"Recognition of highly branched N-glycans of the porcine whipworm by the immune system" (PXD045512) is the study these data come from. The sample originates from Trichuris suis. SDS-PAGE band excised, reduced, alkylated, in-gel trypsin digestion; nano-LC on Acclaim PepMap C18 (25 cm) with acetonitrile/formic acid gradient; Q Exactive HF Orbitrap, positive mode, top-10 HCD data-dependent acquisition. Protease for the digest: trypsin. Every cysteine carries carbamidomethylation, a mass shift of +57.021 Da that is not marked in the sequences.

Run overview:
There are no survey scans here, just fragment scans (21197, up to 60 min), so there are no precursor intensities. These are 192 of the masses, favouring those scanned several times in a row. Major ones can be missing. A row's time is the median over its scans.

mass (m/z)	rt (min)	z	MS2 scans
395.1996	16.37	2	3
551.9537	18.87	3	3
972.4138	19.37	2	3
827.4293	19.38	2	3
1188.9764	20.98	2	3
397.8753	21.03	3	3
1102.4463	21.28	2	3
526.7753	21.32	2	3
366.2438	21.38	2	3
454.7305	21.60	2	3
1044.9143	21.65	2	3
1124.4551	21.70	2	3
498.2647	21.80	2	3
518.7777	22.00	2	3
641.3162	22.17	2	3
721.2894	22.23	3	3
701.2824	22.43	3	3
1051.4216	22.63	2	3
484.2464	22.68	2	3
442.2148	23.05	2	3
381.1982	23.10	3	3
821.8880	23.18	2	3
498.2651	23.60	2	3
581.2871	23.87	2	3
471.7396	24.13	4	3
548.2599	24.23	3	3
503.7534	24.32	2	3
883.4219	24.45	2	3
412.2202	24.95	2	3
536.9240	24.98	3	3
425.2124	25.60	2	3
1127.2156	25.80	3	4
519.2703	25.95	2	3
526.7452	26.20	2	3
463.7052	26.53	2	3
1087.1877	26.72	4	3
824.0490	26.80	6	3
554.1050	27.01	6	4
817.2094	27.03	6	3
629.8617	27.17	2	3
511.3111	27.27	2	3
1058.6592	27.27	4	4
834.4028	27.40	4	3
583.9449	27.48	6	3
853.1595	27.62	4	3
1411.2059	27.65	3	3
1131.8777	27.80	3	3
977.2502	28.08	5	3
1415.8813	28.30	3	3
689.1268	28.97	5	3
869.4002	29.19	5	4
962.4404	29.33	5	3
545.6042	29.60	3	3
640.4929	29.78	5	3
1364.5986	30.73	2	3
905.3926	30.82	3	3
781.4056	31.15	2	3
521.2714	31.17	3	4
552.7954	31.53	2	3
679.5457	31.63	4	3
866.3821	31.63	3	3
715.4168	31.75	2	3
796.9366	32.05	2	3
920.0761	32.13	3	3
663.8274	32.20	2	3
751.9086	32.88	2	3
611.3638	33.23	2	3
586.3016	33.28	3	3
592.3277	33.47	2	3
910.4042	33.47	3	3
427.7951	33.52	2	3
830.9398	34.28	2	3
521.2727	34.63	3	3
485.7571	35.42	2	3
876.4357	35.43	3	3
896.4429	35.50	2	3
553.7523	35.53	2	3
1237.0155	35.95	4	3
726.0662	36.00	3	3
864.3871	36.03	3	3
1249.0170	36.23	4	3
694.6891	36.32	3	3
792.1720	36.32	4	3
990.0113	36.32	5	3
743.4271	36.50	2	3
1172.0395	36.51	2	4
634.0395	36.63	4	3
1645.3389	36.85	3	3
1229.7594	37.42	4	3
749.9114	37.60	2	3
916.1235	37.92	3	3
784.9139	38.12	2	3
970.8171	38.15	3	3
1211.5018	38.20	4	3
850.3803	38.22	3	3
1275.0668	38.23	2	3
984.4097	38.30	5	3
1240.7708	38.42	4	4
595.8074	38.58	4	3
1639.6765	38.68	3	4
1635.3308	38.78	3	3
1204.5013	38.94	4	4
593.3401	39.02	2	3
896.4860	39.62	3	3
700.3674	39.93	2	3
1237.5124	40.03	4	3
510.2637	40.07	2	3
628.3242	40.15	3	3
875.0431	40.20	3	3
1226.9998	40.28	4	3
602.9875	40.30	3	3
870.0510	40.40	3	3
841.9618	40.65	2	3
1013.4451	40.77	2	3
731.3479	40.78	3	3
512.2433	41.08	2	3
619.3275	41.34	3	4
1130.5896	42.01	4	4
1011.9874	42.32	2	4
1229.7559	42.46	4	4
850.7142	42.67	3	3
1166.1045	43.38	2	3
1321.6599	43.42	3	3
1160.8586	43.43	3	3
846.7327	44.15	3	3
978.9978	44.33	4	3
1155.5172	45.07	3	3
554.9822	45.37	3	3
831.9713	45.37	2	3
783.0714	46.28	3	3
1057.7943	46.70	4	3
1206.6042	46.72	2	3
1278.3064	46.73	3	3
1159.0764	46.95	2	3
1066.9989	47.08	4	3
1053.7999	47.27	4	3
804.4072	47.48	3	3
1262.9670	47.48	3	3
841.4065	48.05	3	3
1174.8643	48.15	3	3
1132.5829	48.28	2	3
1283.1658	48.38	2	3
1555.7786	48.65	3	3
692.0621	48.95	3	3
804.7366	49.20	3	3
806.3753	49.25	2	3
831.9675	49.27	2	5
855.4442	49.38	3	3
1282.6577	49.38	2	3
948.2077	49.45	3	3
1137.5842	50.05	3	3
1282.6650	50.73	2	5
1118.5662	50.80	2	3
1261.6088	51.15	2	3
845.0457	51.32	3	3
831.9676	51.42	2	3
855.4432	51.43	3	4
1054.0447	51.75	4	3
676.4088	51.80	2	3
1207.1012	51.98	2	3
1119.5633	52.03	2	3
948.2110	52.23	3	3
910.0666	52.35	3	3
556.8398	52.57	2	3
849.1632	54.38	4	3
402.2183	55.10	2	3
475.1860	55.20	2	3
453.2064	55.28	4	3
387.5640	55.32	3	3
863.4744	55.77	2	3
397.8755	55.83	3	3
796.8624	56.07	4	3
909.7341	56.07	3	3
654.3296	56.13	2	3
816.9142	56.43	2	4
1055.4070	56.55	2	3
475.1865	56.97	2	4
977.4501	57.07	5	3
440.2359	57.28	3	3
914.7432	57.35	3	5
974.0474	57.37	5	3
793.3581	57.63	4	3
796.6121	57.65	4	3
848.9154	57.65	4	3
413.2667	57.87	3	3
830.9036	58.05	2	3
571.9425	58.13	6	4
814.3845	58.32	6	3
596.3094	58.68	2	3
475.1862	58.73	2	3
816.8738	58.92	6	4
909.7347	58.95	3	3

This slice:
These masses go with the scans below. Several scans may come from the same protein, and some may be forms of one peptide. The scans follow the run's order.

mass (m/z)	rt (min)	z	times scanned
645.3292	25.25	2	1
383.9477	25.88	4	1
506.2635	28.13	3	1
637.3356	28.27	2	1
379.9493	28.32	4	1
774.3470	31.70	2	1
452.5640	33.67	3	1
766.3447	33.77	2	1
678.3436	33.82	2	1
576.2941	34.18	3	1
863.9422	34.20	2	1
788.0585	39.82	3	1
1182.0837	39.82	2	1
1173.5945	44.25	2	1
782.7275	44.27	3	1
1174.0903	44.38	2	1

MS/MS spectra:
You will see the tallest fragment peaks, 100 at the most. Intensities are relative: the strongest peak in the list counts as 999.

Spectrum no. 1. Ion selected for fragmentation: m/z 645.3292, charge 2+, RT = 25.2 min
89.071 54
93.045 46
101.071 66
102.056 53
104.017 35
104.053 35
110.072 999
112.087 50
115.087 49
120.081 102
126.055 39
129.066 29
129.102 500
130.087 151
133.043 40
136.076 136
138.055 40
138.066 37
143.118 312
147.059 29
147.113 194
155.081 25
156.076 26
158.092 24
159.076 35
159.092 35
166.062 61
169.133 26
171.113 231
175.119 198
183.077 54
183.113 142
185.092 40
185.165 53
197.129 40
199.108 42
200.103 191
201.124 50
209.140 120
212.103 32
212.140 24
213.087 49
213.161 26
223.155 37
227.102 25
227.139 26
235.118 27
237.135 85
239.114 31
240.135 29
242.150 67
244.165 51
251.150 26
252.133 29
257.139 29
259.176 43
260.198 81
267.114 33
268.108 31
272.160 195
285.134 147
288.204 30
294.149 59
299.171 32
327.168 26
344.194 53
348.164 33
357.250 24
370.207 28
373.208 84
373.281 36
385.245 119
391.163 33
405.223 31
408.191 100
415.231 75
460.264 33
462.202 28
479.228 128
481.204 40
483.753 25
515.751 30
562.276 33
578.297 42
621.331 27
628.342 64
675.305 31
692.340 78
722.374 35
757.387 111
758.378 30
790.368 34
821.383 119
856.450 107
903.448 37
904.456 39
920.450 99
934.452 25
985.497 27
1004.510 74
Rank 1: GIAQVENVANM[Oxidation]K - 0.99
Protein: Alpha-1,4 glucan phosphorylase (M514_10296, A0A085NIT5)
Fragment assignments: 101.071 Q immonium | 102.056 E immonium | 104.053 M immonium | 129.102 y1-H2O+ | 130.087 y1-NH3+ | 143.118 a2+ | 147.113 y1+ | 171.113 b2+ | 242.150 b3+ | 294.149 y2+ | 299.171 internal AQV | 344.194 y3-CH4SO+ | 370.207 b4+ | 391.163 y3-NH3+ | 408.191 y3+ | 415.231 y4-CH4SO+ | 462.202 y4-NH3+ | 479.228 y4+ | 515.751 y9-H2O++ | 578.297 y5+ | 628.342 y6-CH4SO+ | 692.340 y6+ | 757.387 y7-CH4SO+ | 821.383 y7+ | 856.450 y8-CH4SO+ | 920.450 y8+

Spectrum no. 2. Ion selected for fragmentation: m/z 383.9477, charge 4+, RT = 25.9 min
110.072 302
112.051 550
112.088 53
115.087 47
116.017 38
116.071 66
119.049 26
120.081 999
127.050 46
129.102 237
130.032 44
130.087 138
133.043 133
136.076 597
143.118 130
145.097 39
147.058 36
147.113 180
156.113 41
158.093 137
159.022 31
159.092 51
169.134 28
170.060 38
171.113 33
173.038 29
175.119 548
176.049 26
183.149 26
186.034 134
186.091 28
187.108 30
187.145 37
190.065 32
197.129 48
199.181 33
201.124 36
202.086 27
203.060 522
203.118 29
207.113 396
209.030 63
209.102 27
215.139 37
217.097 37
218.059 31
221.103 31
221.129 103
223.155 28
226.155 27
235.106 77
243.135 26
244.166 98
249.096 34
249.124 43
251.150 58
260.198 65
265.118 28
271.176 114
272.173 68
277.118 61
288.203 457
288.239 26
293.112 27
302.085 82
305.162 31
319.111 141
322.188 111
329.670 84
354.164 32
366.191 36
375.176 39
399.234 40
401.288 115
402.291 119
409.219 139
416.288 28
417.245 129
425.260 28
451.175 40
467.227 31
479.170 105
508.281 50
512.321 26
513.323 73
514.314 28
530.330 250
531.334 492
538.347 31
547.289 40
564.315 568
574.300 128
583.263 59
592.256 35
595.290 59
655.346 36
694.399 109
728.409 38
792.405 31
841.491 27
Rank 1: TFNQHLHFTM[Oxidation]IK - 0.99
Protein: Alpha-1,4 glucan phosphorylase (M514_10296, A0A085NIT5)
Fragment assignments: 110.072 H immonium | 120.081 F immonium | 129.102 y1-H2O+ | 130.087 y1-NH3+ | 147.113 y1+ | 221.129 a2+ | 249.124 b2+ | 260.198 y2+ | 508.281 y4+ | 655.346 y5+ | 728.409 y6-CH4SO+ | 792.405 y6+ | 841.491 y7-CH4SO+

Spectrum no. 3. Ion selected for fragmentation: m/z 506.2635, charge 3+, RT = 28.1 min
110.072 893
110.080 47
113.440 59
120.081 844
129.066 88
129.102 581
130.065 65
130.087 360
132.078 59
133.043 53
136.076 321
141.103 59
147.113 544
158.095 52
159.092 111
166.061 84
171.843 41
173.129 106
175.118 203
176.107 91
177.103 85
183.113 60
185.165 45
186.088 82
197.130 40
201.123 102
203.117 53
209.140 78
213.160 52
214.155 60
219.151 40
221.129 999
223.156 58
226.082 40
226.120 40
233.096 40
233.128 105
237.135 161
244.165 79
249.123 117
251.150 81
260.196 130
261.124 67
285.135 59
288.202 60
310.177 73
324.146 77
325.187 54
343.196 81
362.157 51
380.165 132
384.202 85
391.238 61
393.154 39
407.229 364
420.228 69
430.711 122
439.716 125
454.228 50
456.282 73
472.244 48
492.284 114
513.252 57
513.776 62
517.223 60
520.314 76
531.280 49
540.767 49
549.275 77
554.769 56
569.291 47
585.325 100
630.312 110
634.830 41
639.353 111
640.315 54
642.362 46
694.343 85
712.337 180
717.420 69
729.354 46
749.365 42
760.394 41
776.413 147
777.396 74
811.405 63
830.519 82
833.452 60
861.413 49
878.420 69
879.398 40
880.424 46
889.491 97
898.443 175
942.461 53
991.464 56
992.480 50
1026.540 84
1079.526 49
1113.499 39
Relative to scan 2, this peptide measures about 15.99 Da lighter. Recurring here: scan 2's b2+, y1+ and y2+. Moved by the same mass: scan 2's y4+ to 492.284, y5+ to 639.353, y6+ to 776.413.
Rank 1: TFNQHLHFTMIK - 0.99
Protein: Alpha-1,4 glucan phosphorylase (M514_10296, A0A085NIT5)
Fragment assignments: 110.072 H immonium | 120.081 F immonium | 129.102 y1-H2O+ | 130.087 y1-NH3+ | 147.113 y1+ | 221.129 a2+ | 223.156 internal HL-CO | 233.096 internal TM | 249.123 b2+ | 251.150 internal HL | 260.196 y2+ | 285.135 internal HF | 380.165 internal NQH | 391.238 y3+ | 430.711 b7-H2O++ | 439.716 b7++ | 492.284 y4+ | 513.252 b8++ | 513.776 y8++ | 517.223 internal HFTM | 554.769 b9-H2O++ | 569.291 y9-NH3++ | 634.830 y10++ | 639.353 y5+ | 776.413 y6+ | 861.413 b7-NH3+ | 878.420 b7+ | 889.491 y7+ | 1026.540 y8+

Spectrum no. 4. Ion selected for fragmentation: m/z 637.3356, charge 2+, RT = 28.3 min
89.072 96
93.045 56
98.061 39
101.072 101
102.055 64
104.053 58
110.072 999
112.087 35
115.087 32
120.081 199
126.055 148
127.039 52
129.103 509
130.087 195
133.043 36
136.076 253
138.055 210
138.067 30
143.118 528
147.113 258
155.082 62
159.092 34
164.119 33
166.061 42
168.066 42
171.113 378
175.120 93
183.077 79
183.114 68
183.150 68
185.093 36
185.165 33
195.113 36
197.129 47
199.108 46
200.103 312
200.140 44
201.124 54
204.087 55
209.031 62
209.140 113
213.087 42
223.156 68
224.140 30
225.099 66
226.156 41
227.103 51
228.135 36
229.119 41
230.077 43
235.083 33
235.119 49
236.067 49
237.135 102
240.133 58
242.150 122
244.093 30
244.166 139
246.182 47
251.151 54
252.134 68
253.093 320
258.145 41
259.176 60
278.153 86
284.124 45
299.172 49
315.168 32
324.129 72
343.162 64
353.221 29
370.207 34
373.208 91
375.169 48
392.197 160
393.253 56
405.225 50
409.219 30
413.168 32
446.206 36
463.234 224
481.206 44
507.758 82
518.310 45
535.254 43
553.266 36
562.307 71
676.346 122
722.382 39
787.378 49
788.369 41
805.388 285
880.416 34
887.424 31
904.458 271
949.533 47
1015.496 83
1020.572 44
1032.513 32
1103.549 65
Compared with scan 1, the neutral mass is about 15.99 Da lighter. The peaks in common include that scan's b2+, b3+, b4+ and y1+. Shifted by that mass: scan 1's y3+ to 392.197, y4+ to 463.234, y5+ to 562.307, y6+ to 676.346, y7+ to 805.388.
Rank 1: GIAQVENVANMK - 0.90
Protein: Alpha-1,4 glucan phosphorylase (M514_10296, A0A085NIT5)
Fragment assignments: 101.072 Q immonium | 102.055 E immonium | 104.053 M immonium | 129.103 y1-H2O+ | 130.087 y1-NH3+ | 143.118 a2+ | 147.113 y1+ | 171.113 b2+ | 224.140 b3-H2O+ | 242.150 b3+ | 278.153 y2+ | 299.172 internal AQV | 343.162 internal VEN | 370.207 b4+ | 375.169 y3-NH3+ | 392.197 y3+ | 446.206 y4-NH3+ | 463.234 y4+ | 507.758 y9-H2O++ | 562.307 y5+ | 676.346 y6+ | 787.378 y7-H2O+ | 788.369 y7-NH3+ | 805.388 y7+ | 887.424 y8-NH3+ | 904.458 y8+ | 1015.496 y9-NH3+ | 1032.513 y9+ | 1103.549 y10+

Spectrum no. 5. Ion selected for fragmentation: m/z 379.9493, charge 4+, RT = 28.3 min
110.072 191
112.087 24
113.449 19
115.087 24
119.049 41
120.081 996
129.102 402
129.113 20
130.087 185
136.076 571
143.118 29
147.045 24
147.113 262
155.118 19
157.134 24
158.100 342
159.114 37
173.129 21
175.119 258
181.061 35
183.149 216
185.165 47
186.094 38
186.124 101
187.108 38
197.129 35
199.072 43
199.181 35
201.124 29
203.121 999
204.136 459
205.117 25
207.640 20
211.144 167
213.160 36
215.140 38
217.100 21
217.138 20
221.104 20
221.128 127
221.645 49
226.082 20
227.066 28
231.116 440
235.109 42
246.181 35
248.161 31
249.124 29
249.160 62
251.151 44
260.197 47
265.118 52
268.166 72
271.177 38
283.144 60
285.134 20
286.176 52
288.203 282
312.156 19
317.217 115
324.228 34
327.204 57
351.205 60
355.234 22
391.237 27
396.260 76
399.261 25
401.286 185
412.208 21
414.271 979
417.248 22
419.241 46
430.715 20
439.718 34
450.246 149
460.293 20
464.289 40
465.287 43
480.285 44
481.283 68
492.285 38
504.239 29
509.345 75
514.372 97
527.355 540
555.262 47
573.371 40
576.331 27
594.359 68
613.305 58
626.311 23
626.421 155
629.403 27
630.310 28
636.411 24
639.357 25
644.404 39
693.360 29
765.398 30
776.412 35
The same neutral mass as scan 3, in a different charge state and at about the same time. Recurring here: that scan's b2+, b7++, y1+, y2+, y3+, y4+, y5+ and y6+.
Rank 1: TFNQHLHFTMIK - 0.99
Protein: Alpha-1,4 glucan phosphorylase (M514_10296, A0A085NIT5)
Fragment assignments: 110.072 H immonium | 120.081 F immonium | 129.102 y1-H2O+ | 130.087 y1-NH3+ | 147.113 y1+ | 221.128 a2+ | 231.116 b2-H2O+ | 249.124 b2+ | 260.197 y2+ | 391.237 y3+ | 430.715 b7-H2O++ | 439.718 b7++ | 492.285 y4+ | 555.262 b9-NH3++ | 639.357 y5+ | 776.412 y6+

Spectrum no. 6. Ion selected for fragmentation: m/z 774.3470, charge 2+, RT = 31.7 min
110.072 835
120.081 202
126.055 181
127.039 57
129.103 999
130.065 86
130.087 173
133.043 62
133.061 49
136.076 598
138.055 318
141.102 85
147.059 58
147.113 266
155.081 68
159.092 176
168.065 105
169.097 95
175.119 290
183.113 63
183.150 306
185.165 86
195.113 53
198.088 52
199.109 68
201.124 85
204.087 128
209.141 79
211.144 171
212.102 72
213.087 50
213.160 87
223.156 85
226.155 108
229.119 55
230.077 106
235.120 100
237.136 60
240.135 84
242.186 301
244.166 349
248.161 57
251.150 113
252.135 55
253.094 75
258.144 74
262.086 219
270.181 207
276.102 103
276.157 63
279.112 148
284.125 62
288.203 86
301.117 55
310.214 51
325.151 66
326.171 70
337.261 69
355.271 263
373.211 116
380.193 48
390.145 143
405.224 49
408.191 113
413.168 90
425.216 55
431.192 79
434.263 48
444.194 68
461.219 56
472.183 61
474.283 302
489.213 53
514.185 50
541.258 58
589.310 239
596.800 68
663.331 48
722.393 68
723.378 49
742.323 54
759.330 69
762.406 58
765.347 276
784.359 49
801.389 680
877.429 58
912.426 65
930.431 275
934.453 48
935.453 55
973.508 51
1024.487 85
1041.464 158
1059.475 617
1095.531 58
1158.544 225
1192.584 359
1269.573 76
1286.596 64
Rank 1: GGM[Oxidation]QVEEPDDWLR - 0.99
Protein: Alpha-1,4 glucan phosphorylase (M514_10296, A0A085NIT5)
Fragment assignments: 159.092 W immonium | 175.119 y1+ | 198.088 b3-CH4SO+ | 262.086 b3+ | 288.203 y2+ | 390.145 b4+ | 425.216 b5-CH4SO+ | 461.219 a5+ | 472.183 b5-NH3+ | 474.283 y3+ | 489.213 b5+ | 589.310 y4+ | 784.359 y6-NH3+ | 801.389 y6+ | 912.426 y7-H2O+ | 930.431 y7+ | 1041.464 y8-H2O+ | 1059.475 y8+ | 1158.544 y9+ | 1269.573 y10-NH3+ | 1286.596 y10+

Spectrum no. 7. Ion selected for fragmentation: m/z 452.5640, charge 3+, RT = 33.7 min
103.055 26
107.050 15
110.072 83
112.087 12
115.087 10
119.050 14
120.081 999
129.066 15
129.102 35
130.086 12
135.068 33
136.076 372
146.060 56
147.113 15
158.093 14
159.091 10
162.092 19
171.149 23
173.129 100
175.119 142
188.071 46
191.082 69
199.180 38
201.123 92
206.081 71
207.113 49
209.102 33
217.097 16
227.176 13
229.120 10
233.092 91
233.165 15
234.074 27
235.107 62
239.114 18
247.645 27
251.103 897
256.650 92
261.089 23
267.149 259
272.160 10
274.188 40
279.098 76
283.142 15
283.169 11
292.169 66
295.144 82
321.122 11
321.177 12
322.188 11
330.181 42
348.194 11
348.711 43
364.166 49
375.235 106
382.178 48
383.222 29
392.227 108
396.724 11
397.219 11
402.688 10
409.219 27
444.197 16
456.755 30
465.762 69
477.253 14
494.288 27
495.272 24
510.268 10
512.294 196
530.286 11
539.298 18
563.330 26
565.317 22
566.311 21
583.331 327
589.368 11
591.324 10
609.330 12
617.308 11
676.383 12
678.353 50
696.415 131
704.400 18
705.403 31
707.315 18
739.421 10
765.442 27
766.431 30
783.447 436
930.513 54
Rank 1: DYFFSLAHTVR - 0.99
Protein: Alpha-1,4 glucan phosphorylase (M514_10296, A0A085NIT5)
Fragment assignments: 110.072 H immonium | 112.087 R-NH3 immonium | 120.081 F immonium | 136.076 Y immonium | 158.093 y1-NH3+ | 173.129 internal SL-CO | 175.119 y1+ | 201.123 internal SL | 207.113 internal FS-CO | 209.102 internal AH | 217.097 internal FS-H2O | 235.107 internal FS | 239.114 internal HT | 247.645 y4-H2O++ | 251.103 a2+ | 256.650 y4++ | 261.089 b2-H2O+ | 267.149 internal FF-CO | 272.160 internal SLA | 274.188 y2+ | 279.098 b2+ | 292.169 y5++ | 295.144 internal FF | 322.188 internal LAH | 330.181 internal FSL-H2O | 348.194 internal FSL | 348.711 y6++ | 364.166 internal FFS-H2O | 375.235 y3+ | 382.178 internal FFS | 383.222 y7-H2O++ | 392.227 y7++ | 409.219 internal SLAH | 456.755 y8-H2O++ | 465.762 y8++ | 494.288 y4-H2O+ | 495.272 y4-NH3+ | 512.294 y4+ | 530.286 y9-H2O++ | 539.298 y9++ | 565.317 y5-H2O+ | 583.331 y5+ | 696.415 y6+ | 765.442 y7-H2O+ | 783.447 y7+ | 930.513 y8+

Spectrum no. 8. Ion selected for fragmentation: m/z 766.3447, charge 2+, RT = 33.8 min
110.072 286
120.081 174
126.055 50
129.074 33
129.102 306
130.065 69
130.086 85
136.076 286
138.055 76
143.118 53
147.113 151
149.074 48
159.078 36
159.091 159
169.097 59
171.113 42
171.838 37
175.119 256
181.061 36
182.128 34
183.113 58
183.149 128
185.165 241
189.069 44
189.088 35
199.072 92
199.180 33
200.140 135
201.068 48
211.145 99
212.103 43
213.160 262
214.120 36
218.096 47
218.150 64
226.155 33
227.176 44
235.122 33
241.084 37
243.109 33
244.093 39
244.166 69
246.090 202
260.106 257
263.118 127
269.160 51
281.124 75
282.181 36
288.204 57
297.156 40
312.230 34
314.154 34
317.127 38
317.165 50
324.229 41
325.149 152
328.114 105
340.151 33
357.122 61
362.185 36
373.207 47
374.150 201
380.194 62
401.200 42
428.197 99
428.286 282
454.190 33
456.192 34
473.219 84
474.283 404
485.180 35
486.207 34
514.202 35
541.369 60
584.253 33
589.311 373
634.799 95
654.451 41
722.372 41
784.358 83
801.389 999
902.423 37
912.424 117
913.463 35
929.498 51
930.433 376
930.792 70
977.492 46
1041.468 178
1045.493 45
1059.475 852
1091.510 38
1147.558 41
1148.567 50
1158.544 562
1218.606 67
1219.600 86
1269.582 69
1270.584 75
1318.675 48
Relative to scan 6, this peptide measures about 16.00 Da lighter. Shared peaks include scan 6's y1+, y2+, y3+, y4+, y6+, y7+, y8+ and y9+. Shifted by that mass: scan 6's b4+ to 374.150, b5+ to 473.219.
Rank 1: GGMQVEEPDDWLR - 0.99
Protein: Alpha-1,4 glucan phosphorylase (M514_10296, A0A085NIT5)
Fragment assignments: 159.091 W immonium | 175.119 y1+ | 189.069 internal GM | 218.096 a3+ | 246.090 b3+ | 260.106 internal MQ | 288.204 y2+ | 317.127 internal GMQ | 328.114 internal PDD | 357.122 b4-NH3+ | 374.150 b4+ | 401.200 y6++ | 456.192 b5-NH3+ | 473.219 b5+ | 474.283 y3+ | 584.253 b6-H2O+ | 589.311 y4+ | 634.799 y10-H2O++ | 784.358 y6-NH3+ | 801.389 y6+ | 912.424 y7-H2O+ | 930.433 y7+ | 1041.468 y8-H2O+ | 1059.475 y8+ | 1158.544 y9+ | 1269.582 y10-NH3+ | 1270.584 y10-NH3+ isotope

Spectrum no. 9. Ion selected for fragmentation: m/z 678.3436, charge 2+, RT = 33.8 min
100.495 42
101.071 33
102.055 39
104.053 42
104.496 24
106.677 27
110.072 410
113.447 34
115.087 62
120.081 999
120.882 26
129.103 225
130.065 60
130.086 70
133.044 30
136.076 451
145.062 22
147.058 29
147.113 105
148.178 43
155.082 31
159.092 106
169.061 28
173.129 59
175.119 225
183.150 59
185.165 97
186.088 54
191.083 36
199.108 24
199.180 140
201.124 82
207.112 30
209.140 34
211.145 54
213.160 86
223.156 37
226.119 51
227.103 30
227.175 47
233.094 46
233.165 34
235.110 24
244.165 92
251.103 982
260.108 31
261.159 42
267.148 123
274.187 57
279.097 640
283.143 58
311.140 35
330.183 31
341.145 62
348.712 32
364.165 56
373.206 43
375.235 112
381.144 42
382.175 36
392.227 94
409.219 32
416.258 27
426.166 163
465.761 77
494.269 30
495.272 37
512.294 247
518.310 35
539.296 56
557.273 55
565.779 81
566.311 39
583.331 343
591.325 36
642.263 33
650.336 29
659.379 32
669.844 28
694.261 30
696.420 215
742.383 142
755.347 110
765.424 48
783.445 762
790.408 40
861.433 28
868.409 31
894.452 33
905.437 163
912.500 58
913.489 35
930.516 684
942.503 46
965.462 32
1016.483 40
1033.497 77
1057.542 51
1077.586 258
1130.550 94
The same neutral mass as scan 7, in a different charge state and at about the same time. Shared peaks include that scan's y5+, y6+, y6++, y7+, y7++, y8+, y8++ and y9++.
Rank 1: DYFFSLAHTVR - 0.99
Protein: Alpha-1,4 glucan phosphorylase (M514_10296, A0A085NIT5)
Fragment assignments: 110.072 H immonium | 120.081 F immonium | 136.076 Y immonium | 173.129 internal SL-CO | 175.119 y1+ | 201.124 internal SL | 207.112 internal FS-CO | 235.110 internal FS | 251.103 a2+ | 274.187 y2+ | 279.097 b2+ | 283.143 internal YF-CO | 311.140 internal YF | 348.712 y6++ | 364.165 internal FFS-H2O | 375.235 y3+ | 382.175 internal FFS | 392.227 y7++ | 409.219 internal SLAH | 426.166 b3+ | 465.761 y8++ | 495.272 y4-NH3+ | 512.294 y4+ | 539.296 y9++ | 583.331 y5+ | 696.420 y6+ | 755.347 b6-H2O+ | 783.445 y7+ | 912.500 y8-H2O+ | 913.489 y8-NH3+ | 930.516 y8+ | 1077.586 y9+
Likely also present: LLPQDMEIIER (2+, m/z 678.87): 227.175 b2+ | 790.408 y6+ | 905.437 y7+ | 1033.497 y8+ | 1130.550 y9+

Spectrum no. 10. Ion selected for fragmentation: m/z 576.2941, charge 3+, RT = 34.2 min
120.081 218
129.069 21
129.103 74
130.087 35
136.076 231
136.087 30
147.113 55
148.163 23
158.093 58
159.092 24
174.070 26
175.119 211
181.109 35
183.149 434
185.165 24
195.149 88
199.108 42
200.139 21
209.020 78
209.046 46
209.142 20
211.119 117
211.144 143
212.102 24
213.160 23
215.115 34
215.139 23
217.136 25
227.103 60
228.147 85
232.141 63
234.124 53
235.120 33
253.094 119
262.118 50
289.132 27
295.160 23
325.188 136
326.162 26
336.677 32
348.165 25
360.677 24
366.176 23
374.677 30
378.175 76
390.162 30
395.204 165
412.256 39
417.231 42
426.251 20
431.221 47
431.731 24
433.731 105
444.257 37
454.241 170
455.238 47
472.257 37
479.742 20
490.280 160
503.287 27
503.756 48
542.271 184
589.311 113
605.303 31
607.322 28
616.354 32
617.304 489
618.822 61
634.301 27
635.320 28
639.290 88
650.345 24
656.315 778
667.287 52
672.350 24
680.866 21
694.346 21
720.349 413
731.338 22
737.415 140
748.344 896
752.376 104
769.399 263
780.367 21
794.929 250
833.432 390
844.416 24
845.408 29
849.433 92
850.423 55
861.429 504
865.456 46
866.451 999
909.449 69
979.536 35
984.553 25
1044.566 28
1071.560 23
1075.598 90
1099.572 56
Rank 1: ARPEYMLPINFYGR - 0.99
Protein: Alpha-1,4 glucan phosphorylase (M514_10296, A0A085NIT5)
Fragment assignments: 120.081 F immonium | 136.076 Y immonium | 158.093 y1-NH3+ | 175.119 y1+ | 183.149 internal LP-CO | 199.108 internal PE-CO | 211.119 b2-NH3+ | 211.144 internal LP | 215.115 y2-NH3+ | 227.103 internal PE | 228.147 b2+ | 232.141 y2+ | 234.124 internal NF-CO | 262.118 internal NF | 325.188 internal PIN | 374.677 b6++ | 378.175 y3-NH3+ | 395.204 y3+ | 431.221 b7++ | 433.731 y7++ | 454.241 b4+ | 472.257 internal PINF | 479.742 b8++ | 542.271 y4+ | 589.311 a5+ | 617.304 b5+ | 635.320 internal PINFY | 639.290 y5-NH3+ | 656.315 y5+ | 720.349 a6+ | 748.344 b6+ | 752.376 y6-NH3+ | 769.399 y6+ | 833.432 a7+ | 849.433 y7-NH3+ | 861.429 b7+ | 866.451 y7+ | 979.536 y8+ | 1071.560 b9+
Likely also present: HDLERPIIFDAIMR (3+, m/z 575.98): 253.094 b2+ | 366.176 b3+ | 490.280 y4+ | 605.303 y5+ | 865.456 y7+ | 1075.598 y9+

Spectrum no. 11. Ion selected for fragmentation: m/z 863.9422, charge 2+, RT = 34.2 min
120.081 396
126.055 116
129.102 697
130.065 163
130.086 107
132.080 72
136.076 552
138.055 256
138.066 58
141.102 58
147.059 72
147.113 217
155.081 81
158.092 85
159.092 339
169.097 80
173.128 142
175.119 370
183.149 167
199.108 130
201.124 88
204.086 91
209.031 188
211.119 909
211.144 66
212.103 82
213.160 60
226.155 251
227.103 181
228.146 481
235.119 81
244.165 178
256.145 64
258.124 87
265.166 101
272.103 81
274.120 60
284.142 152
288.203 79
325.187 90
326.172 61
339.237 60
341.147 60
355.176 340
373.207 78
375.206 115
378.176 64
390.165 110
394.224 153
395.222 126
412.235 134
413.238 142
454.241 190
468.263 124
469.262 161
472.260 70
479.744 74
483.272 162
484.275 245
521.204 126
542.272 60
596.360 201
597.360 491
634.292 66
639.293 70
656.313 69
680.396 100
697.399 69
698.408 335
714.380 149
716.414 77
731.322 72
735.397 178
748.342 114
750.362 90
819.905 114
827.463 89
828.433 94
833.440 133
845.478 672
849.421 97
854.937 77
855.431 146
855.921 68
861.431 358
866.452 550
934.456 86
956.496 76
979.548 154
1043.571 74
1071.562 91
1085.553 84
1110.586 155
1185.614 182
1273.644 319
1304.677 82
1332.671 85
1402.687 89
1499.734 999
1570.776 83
The same neutral mass as scan 10, at another charge and at about the same time. The peaks in common include that scan's b7+, b8++, b9+, y1+, y4+, y5+, y7+ and y8+.
Rank 1: ARPEYMLPINFYGR - 0.99
Protein: Alpha-1,4 glucan phosphorylase (M514_10296, A0A085NIT5)
Fragment assignments: 120.081 F immonium | 136.076 Y immonium | 158.092 y1-NH3+ | 175.119 y1+ | 183.149 internal LP-CO | 199.108 internal PE-CO | 211.119 b2-NH3+ | 211.144 internal LP | 227.103 internal PE | 228.146 b2+ | 325.187 internal PIN | 375.206 internal INF | 378.176 y3-NH3+ | 390.165 internal PEY | 454.241 b4+ | 472.260 internal PINF | 479.744 b8++ | 521.204 internal PEYM | 542.272 y4+ | 634.292 internal PEYML | 639.293 y5-NH3+ | 656.313 y5+ | 731.322 b6-NH3+ | 748.342 b6+ | 750.362 y12++ | 819.905 y13-NH3++ | 828.433 y13++ | 833.440 a7+ | 849.421 y7-NH3+ | 854.937 p-H2O++ | 855.431 p-NH3++ | 861.431 b7+ | 866.452 y7+ | 979.548 y8+ | 1043.571 a9+ | 1071.562 b9+ | 1110.586 y9+ | 1185.614 b10+ | 1273.644 y10+ | 1304.677 a11+ | 1332.671 b11+ | 1402.687 y11+ | 1499.734 y12+

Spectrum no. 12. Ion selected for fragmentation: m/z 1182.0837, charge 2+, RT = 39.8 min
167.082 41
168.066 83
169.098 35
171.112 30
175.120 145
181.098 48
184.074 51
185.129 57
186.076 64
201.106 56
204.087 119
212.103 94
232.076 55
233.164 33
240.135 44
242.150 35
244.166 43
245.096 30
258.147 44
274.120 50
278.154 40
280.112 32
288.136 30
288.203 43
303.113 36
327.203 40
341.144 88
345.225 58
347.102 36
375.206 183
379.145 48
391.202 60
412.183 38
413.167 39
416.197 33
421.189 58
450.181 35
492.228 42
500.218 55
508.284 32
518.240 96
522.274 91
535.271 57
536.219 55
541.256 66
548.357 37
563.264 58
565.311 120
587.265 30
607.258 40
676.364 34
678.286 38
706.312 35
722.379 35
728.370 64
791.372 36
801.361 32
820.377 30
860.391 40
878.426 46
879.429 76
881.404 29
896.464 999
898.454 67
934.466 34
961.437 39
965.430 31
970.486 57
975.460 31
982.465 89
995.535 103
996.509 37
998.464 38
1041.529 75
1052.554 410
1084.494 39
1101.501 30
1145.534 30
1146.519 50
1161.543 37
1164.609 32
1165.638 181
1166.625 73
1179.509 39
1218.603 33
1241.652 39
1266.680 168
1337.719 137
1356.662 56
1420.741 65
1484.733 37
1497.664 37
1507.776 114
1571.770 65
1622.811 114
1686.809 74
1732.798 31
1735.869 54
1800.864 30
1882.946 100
Rank 1: LAACFLDSM[Oxidation]ATLGVPAYGYGLR picked at isotope +1 - 0.99
Protein: Alpha-1,4 glucan phosphorylase (M514_10296, A0A085NIT5)
Fragment assignments: 169.098 internal PA | 171.112 internal LG | 175.120 y1+ | 185.129 b2+ | 232.076 internal AC | 288.203 y2+ | 303.113 internal AAC | 345.225 y3+ | 379.145 internal ACF | 416.197 b4+ | 421.189 internal CFL | 450.181 internal AACF | 492.228 internal ACFL | 508.284 y4+ | 535.271 a5+ | 536.219 internal CFLD | 563.264 b5+ | 565.311 y5+ | 728.370 y6+ | 791.372 b7+ | 860.391 b8-H2O+ | 879.429 y8-NH3+ | 896.464 y8+ | 995.535 y9+ | 1052.554 y10+ | 1165.638 y11+ | 1179.509 b11-H2O+ | 1266.680 y12+ | 1337.719 y13+ | 1484.733 y14+ | 1571.770 y15+ | 1622.811 y16-CH4SO+ | 1686.809 y16+

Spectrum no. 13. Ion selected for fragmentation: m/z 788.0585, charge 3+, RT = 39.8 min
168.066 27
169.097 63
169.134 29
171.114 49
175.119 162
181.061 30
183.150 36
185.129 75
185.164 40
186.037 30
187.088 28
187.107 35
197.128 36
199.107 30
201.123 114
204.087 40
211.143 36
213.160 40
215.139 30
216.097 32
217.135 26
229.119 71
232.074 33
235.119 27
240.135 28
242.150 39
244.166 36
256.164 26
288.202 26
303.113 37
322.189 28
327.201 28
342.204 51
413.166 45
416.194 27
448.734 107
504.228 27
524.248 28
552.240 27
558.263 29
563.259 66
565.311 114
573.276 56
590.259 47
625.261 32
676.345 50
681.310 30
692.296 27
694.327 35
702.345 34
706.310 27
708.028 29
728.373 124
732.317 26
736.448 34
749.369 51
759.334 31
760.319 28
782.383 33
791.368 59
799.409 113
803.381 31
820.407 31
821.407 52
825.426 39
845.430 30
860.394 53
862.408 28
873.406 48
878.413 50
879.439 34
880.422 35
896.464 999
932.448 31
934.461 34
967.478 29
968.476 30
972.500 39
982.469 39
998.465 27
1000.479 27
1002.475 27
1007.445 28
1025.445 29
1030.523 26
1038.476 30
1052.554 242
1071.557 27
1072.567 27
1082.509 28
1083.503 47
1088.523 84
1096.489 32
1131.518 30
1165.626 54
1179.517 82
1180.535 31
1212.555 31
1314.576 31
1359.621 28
Rank 1: LAACFLDSM[Oxidation]ATLGVPAYGYGLR - 0.99
Protein: Alpha-1,4 glucan phosphorylase (M514_10296, A0A085NIT5)
Fragment assignments: 169.097 internal PA | 169.134 internal VP-CO | 171.114 internal LG | 175.119 y1+ | 185.129 b2+ | 197.128 internal VP | 201.123 internal LD-CO | 215.139 internal TL | 229.119 internal LD | 232.074 internal AC | 256.164 b3+ | 288.202 y2+ | 303.113 internal AAC | 416.194 b4+ | 448.734 y8++ | 563.259 b5+ | 565.311 y5+ | 676.345 b6+ | 728.373 y6+ | 782.383 p-NH3+++ | 791.368 b7+ | 799.409 y7+ | 860.394 b8-H2O+ | 878.413 b8+ | 879.439 y8-NH3+ | 896.464 y8+ | 1007.445 b9-H2O+ | 1025.445 b9+ | 1052.554 y10+ | 1096.489 b10+ | 1165.626 y11+ | 1179.517 b11-H2O+

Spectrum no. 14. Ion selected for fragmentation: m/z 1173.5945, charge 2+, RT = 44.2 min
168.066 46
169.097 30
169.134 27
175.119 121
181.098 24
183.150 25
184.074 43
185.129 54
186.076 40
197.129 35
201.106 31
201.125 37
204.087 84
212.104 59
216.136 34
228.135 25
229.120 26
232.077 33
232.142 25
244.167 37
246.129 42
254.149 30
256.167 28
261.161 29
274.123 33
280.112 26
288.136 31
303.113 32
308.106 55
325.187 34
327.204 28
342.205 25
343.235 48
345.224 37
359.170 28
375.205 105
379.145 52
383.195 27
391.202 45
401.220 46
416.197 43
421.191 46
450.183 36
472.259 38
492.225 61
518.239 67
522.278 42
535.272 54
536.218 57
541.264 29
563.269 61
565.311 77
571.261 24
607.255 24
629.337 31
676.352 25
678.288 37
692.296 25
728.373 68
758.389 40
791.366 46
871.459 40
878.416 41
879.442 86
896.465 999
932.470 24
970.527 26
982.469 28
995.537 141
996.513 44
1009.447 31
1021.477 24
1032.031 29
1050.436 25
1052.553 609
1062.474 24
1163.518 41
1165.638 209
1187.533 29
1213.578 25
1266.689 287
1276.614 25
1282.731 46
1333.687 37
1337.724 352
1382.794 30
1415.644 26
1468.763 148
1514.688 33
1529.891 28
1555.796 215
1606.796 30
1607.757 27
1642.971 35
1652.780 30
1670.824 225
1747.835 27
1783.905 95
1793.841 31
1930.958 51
Compared with scan 13, the neutral mass is about 15.98 Da lighter. The peaks in common include scan 13's b6+, b8+, y1+, y5+, y6+, y8+, y10+ and y11+. Moved by the same mass: that scan's b9+ to 1009.447.
Rank 1: LAACFLDSMATLGVPAYGYGLR - 0.90
Protein: Alpha-1,4 glucan phosphorylase (M514_10296, A0A085NIT5)
Fragment assignments: 169.097 internal PA | 169.134 internal VP-CO | 175.119 y1+ | 185.129 b2+ | 197.129 internal VP | 201.125 internal LD-CO | 229.120 internal LD | 232.077 internal AC | 254.149 internal GVP | 256.167 b3+ | 261.161 internal FL | 280.112 internal CF-CO | 303.113 internal AAC | 308.106 internal CF | 325.187 internal GVPA | 345.224 y3+ | 379.145 internal ACF | 416.197 b4+ | 421.191 internal CFL | 450.183 internal AACF | 492.225 internal ACFL | 535.272 a5+ | 536.218 internal CFLD | 563.269 b5+ | 565.311 y5+ | 676.352 b6+ | 728.373 y6+ | 878.416 b8+ | 879.442 y8-NH3+ | 896.465 y8+ | 995.537 y9+ | 1009.447 b9+ | 1052.553 y10+ | 1062.474 b10-H2O+ | 1163.518 b11-H2O+ | 1165.638 y11+ | 1266.689 y12+ | 1276.614 b12-H2O+ | 1337.724 y13+ | 1468.763 y14+ | 1555.796 y15+ | 1670.824 y16+ | 1783.905 y17+

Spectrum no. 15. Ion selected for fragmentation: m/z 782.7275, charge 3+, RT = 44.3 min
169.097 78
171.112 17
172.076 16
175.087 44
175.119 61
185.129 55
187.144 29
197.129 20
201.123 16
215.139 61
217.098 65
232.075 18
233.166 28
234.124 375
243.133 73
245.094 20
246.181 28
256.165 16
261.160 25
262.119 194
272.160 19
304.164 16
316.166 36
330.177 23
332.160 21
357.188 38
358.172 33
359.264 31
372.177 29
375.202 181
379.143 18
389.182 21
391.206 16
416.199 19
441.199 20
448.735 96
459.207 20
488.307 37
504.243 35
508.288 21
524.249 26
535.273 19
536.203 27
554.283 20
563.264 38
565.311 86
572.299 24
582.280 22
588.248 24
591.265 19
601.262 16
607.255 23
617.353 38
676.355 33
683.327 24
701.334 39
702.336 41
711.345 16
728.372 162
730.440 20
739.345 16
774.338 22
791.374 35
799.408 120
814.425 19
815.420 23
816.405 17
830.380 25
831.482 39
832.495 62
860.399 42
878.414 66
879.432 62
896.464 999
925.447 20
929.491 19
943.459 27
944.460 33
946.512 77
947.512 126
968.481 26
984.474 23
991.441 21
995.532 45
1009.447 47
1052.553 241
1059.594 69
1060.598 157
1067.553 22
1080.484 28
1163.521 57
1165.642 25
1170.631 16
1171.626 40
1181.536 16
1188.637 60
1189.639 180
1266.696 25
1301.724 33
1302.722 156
The same neutral mass as scan 14, in a different charge state and at about the same time. Recurring here: scan 14's y1+, y5+, y6+, y8+, y9+, y10+, y11+ and y12+.
Rank 1: LAACFLDSMATLGVPAYGYGLR - 0.99
Protein: Alpha-1,4 glucan phosphorylase (M514_10296, A0A085NIT5)
Fragment assignments: 169.097 internal PA | 171.112 internal LG | 175.119 y1+ | 185.129 b2+ | 187.144 internal TL-CO | 197.129 internal VP | 215.139 internal TL | 232.075 internal AC | 233.166 internal FL-CO | 256.165 b3+ | 261.160 internal FL | 272.160 internal TLG | 332.160 internal PAY | 379.143 internal ACF | 389.182 internal PAYG | 416.199 b4+ | 448.735 y8++ | 508.288 y4+ | 535.273 a5+ | 563.264 b5+ | 565.311 y5+ | 676.355 b6+ | 711.345 y6-NH3+ | 728.372 y6+ | 791.374 b7+ | 799.408 y7+ | 860.399 b8-H2O+ | 878.414 b8+ | 879.432 y8-NH3+ | 896.464 y8+ | 991.441 b9-H2O+ | 995.532 y9+ | 1009.447 b9+ | 1052.553 y10+ | 1080.484 b10+ | 1163.521 b11-H2O+ | 1165.642 y11+ | 1181.536 b11+ | 1266.696 y12+

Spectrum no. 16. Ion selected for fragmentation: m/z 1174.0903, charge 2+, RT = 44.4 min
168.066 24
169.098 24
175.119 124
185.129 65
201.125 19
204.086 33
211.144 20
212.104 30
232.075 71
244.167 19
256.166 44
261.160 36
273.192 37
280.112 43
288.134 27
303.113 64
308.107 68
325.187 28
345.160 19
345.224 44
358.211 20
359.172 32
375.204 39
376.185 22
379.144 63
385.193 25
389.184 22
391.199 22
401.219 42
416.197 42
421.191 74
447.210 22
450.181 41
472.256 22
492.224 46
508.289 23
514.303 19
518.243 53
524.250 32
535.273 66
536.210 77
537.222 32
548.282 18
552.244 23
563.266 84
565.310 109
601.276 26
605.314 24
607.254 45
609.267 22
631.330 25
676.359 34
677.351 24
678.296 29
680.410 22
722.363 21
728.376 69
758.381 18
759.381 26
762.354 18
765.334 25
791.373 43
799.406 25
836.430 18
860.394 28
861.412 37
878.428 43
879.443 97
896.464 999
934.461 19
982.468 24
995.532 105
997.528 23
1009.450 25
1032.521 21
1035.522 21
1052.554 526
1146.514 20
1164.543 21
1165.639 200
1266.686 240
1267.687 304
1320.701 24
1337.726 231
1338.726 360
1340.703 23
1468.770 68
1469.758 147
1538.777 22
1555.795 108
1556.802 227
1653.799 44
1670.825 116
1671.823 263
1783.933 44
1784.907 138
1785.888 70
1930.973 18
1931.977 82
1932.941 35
Rank 1: LAACFLDSMATLGVPAYGYGLR picked at isotope +1 - 0.99
Protein: Alpha-1,4 glucan phosphorylase (M514_10296, A0A085NIT5)
Fragment assignments: 169.098 internal PA | 175.119 y1+ | 185.129 b2+ | 232.075 internal AC | 256.166 b3+ | 261.160 internal FL | 280.112 internal CF-CO | 303.113 internal AAC | 308.107 internal CF | 325.187 internal GVPA | 345.224 y3+ | 376.185 internal FLD | 379.144 internal ACF | 389.184 internal PAYG | 391.199 internal GYGL | 416.197 b4+ | 421.191 internal CFL | 450.181 internal AACF | 508.289 y4+ | 535.273 a5+ | 548.282 y5-NH3+ | 552.244 internal PAYGY | 563.266 b5+ | 565.310 y5+ | 609.267 internal PAYGYG | 728.376 y6+ | 791.373 b7+ | 799.406 y7+ | 860.394 b8-H2O+ | 879.443 y8-NH3+ | 896.464 y8+ | 995.532 y9+ | 1009.450 b9+ | 1035.522 y10-NH3+ | 1052.554 y10+ | 1165.639 y11+ | 1266.686 y12+ | 1267.687 y12+ isotope | 1320.701 y13-NH3+ | 1337.726 y13+ | 1338.726 y13+ isotope | 1468.770 y14+ | 1538.777 y15-NH3+ | 1555.795 y15+ | 1556.802 y15+ isotope | 1653.799 y16-NH3+ | 1670.825 y16+ | 1671.823 y16+ isotope | 1930.973 y18+ | 1931.977 y18+ isotope

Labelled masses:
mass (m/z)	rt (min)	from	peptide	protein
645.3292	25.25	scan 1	GIAQVENVANM[Oxidation]K	Alpha-1,4 glucan phosphorylase (A0A085NIT5)
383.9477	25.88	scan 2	TFNQHLHFTM[Oxidation]IK	Alpha-1,4 glucan phosphorylase (A0A085NIT5)
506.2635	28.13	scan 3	TFNQHLHFTMIK	Alpha-1,4 glucan phosphorylase (A0A085NIT5)
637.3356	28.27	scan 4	GIAQVENVANMK	Alpha-1,4 glucan phosphorylase (A0A085NIT5)
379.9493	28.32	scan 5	TFNQHLHFTMIK	Alpha-1,4 glucan phosphorylase (A0A085NIT5)
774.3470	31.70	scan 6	GGM[Oxidation]QVEEPDDWLR	Alpha-1,4 glucan phosphorylase (A0A085NIT5)
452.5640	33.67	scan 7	DYFFSLAHTVR	Alpha-1,4 glucan phosphorylase (A0A085NIT5)
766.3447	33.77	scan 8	GGMQVEEPDDWLR	Alpha-1,4 glucan phosphorylase (A0A085NIT5)
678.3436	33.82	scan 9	DYFFSLAHTVR	Alpha-1,4 glucan phosphorylase (A0A085NIT5)
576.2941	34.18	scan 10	ARPEYMLPINFYGR	Alpha-1,4 glucan phosphorylase (A0A085NIT5)
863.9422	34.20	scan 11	ARPEYMLPINFYGR	Alpha-1,4 glucan phosphorylase (A0A085NIT5)
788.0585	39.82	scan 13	LAACFLDSM[Oxidation]ATLGVPAYGYGLR	Alpha-1,4 glucan phosphorylase (A0A085NIT5)
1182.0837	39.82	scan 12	LAACFLDSM[Oxidation]ATLGVPAYGYGLR picked at isotope +1	Alpha-1,4 glucan phosphorylase (A0A085NIT5)
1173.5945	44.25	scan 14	LAACFLDSMATLGVPAYGYGLR	Alpha-1,4 glucan phosphorylase (A0A085NIT5)
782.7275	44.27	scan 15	LAACFLDSMATLGVPAYGYGLR	Alpha-1,4 glucan phosphorylase (A0A085NIT5)
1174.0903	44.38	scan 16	LAACFLDSMATLGVPAYGYGLR picked at isotope +1	Alpha-1,4 glucan phosphorylase (A0A085NIT5)

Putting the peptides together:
- Scans 1, 2, 3, 4, 5, 6, 7, 8, 9, 10, 11, 12, 13, 14, 15 and 16: 6 peptides of Alpha-1,4 glucan phosphorylase (M514_10296, A0A085NIT5). These scans cover residues 384-395, 397-408, 417-427, 506-527, 539-551 and 559-572 of its 1818 residues.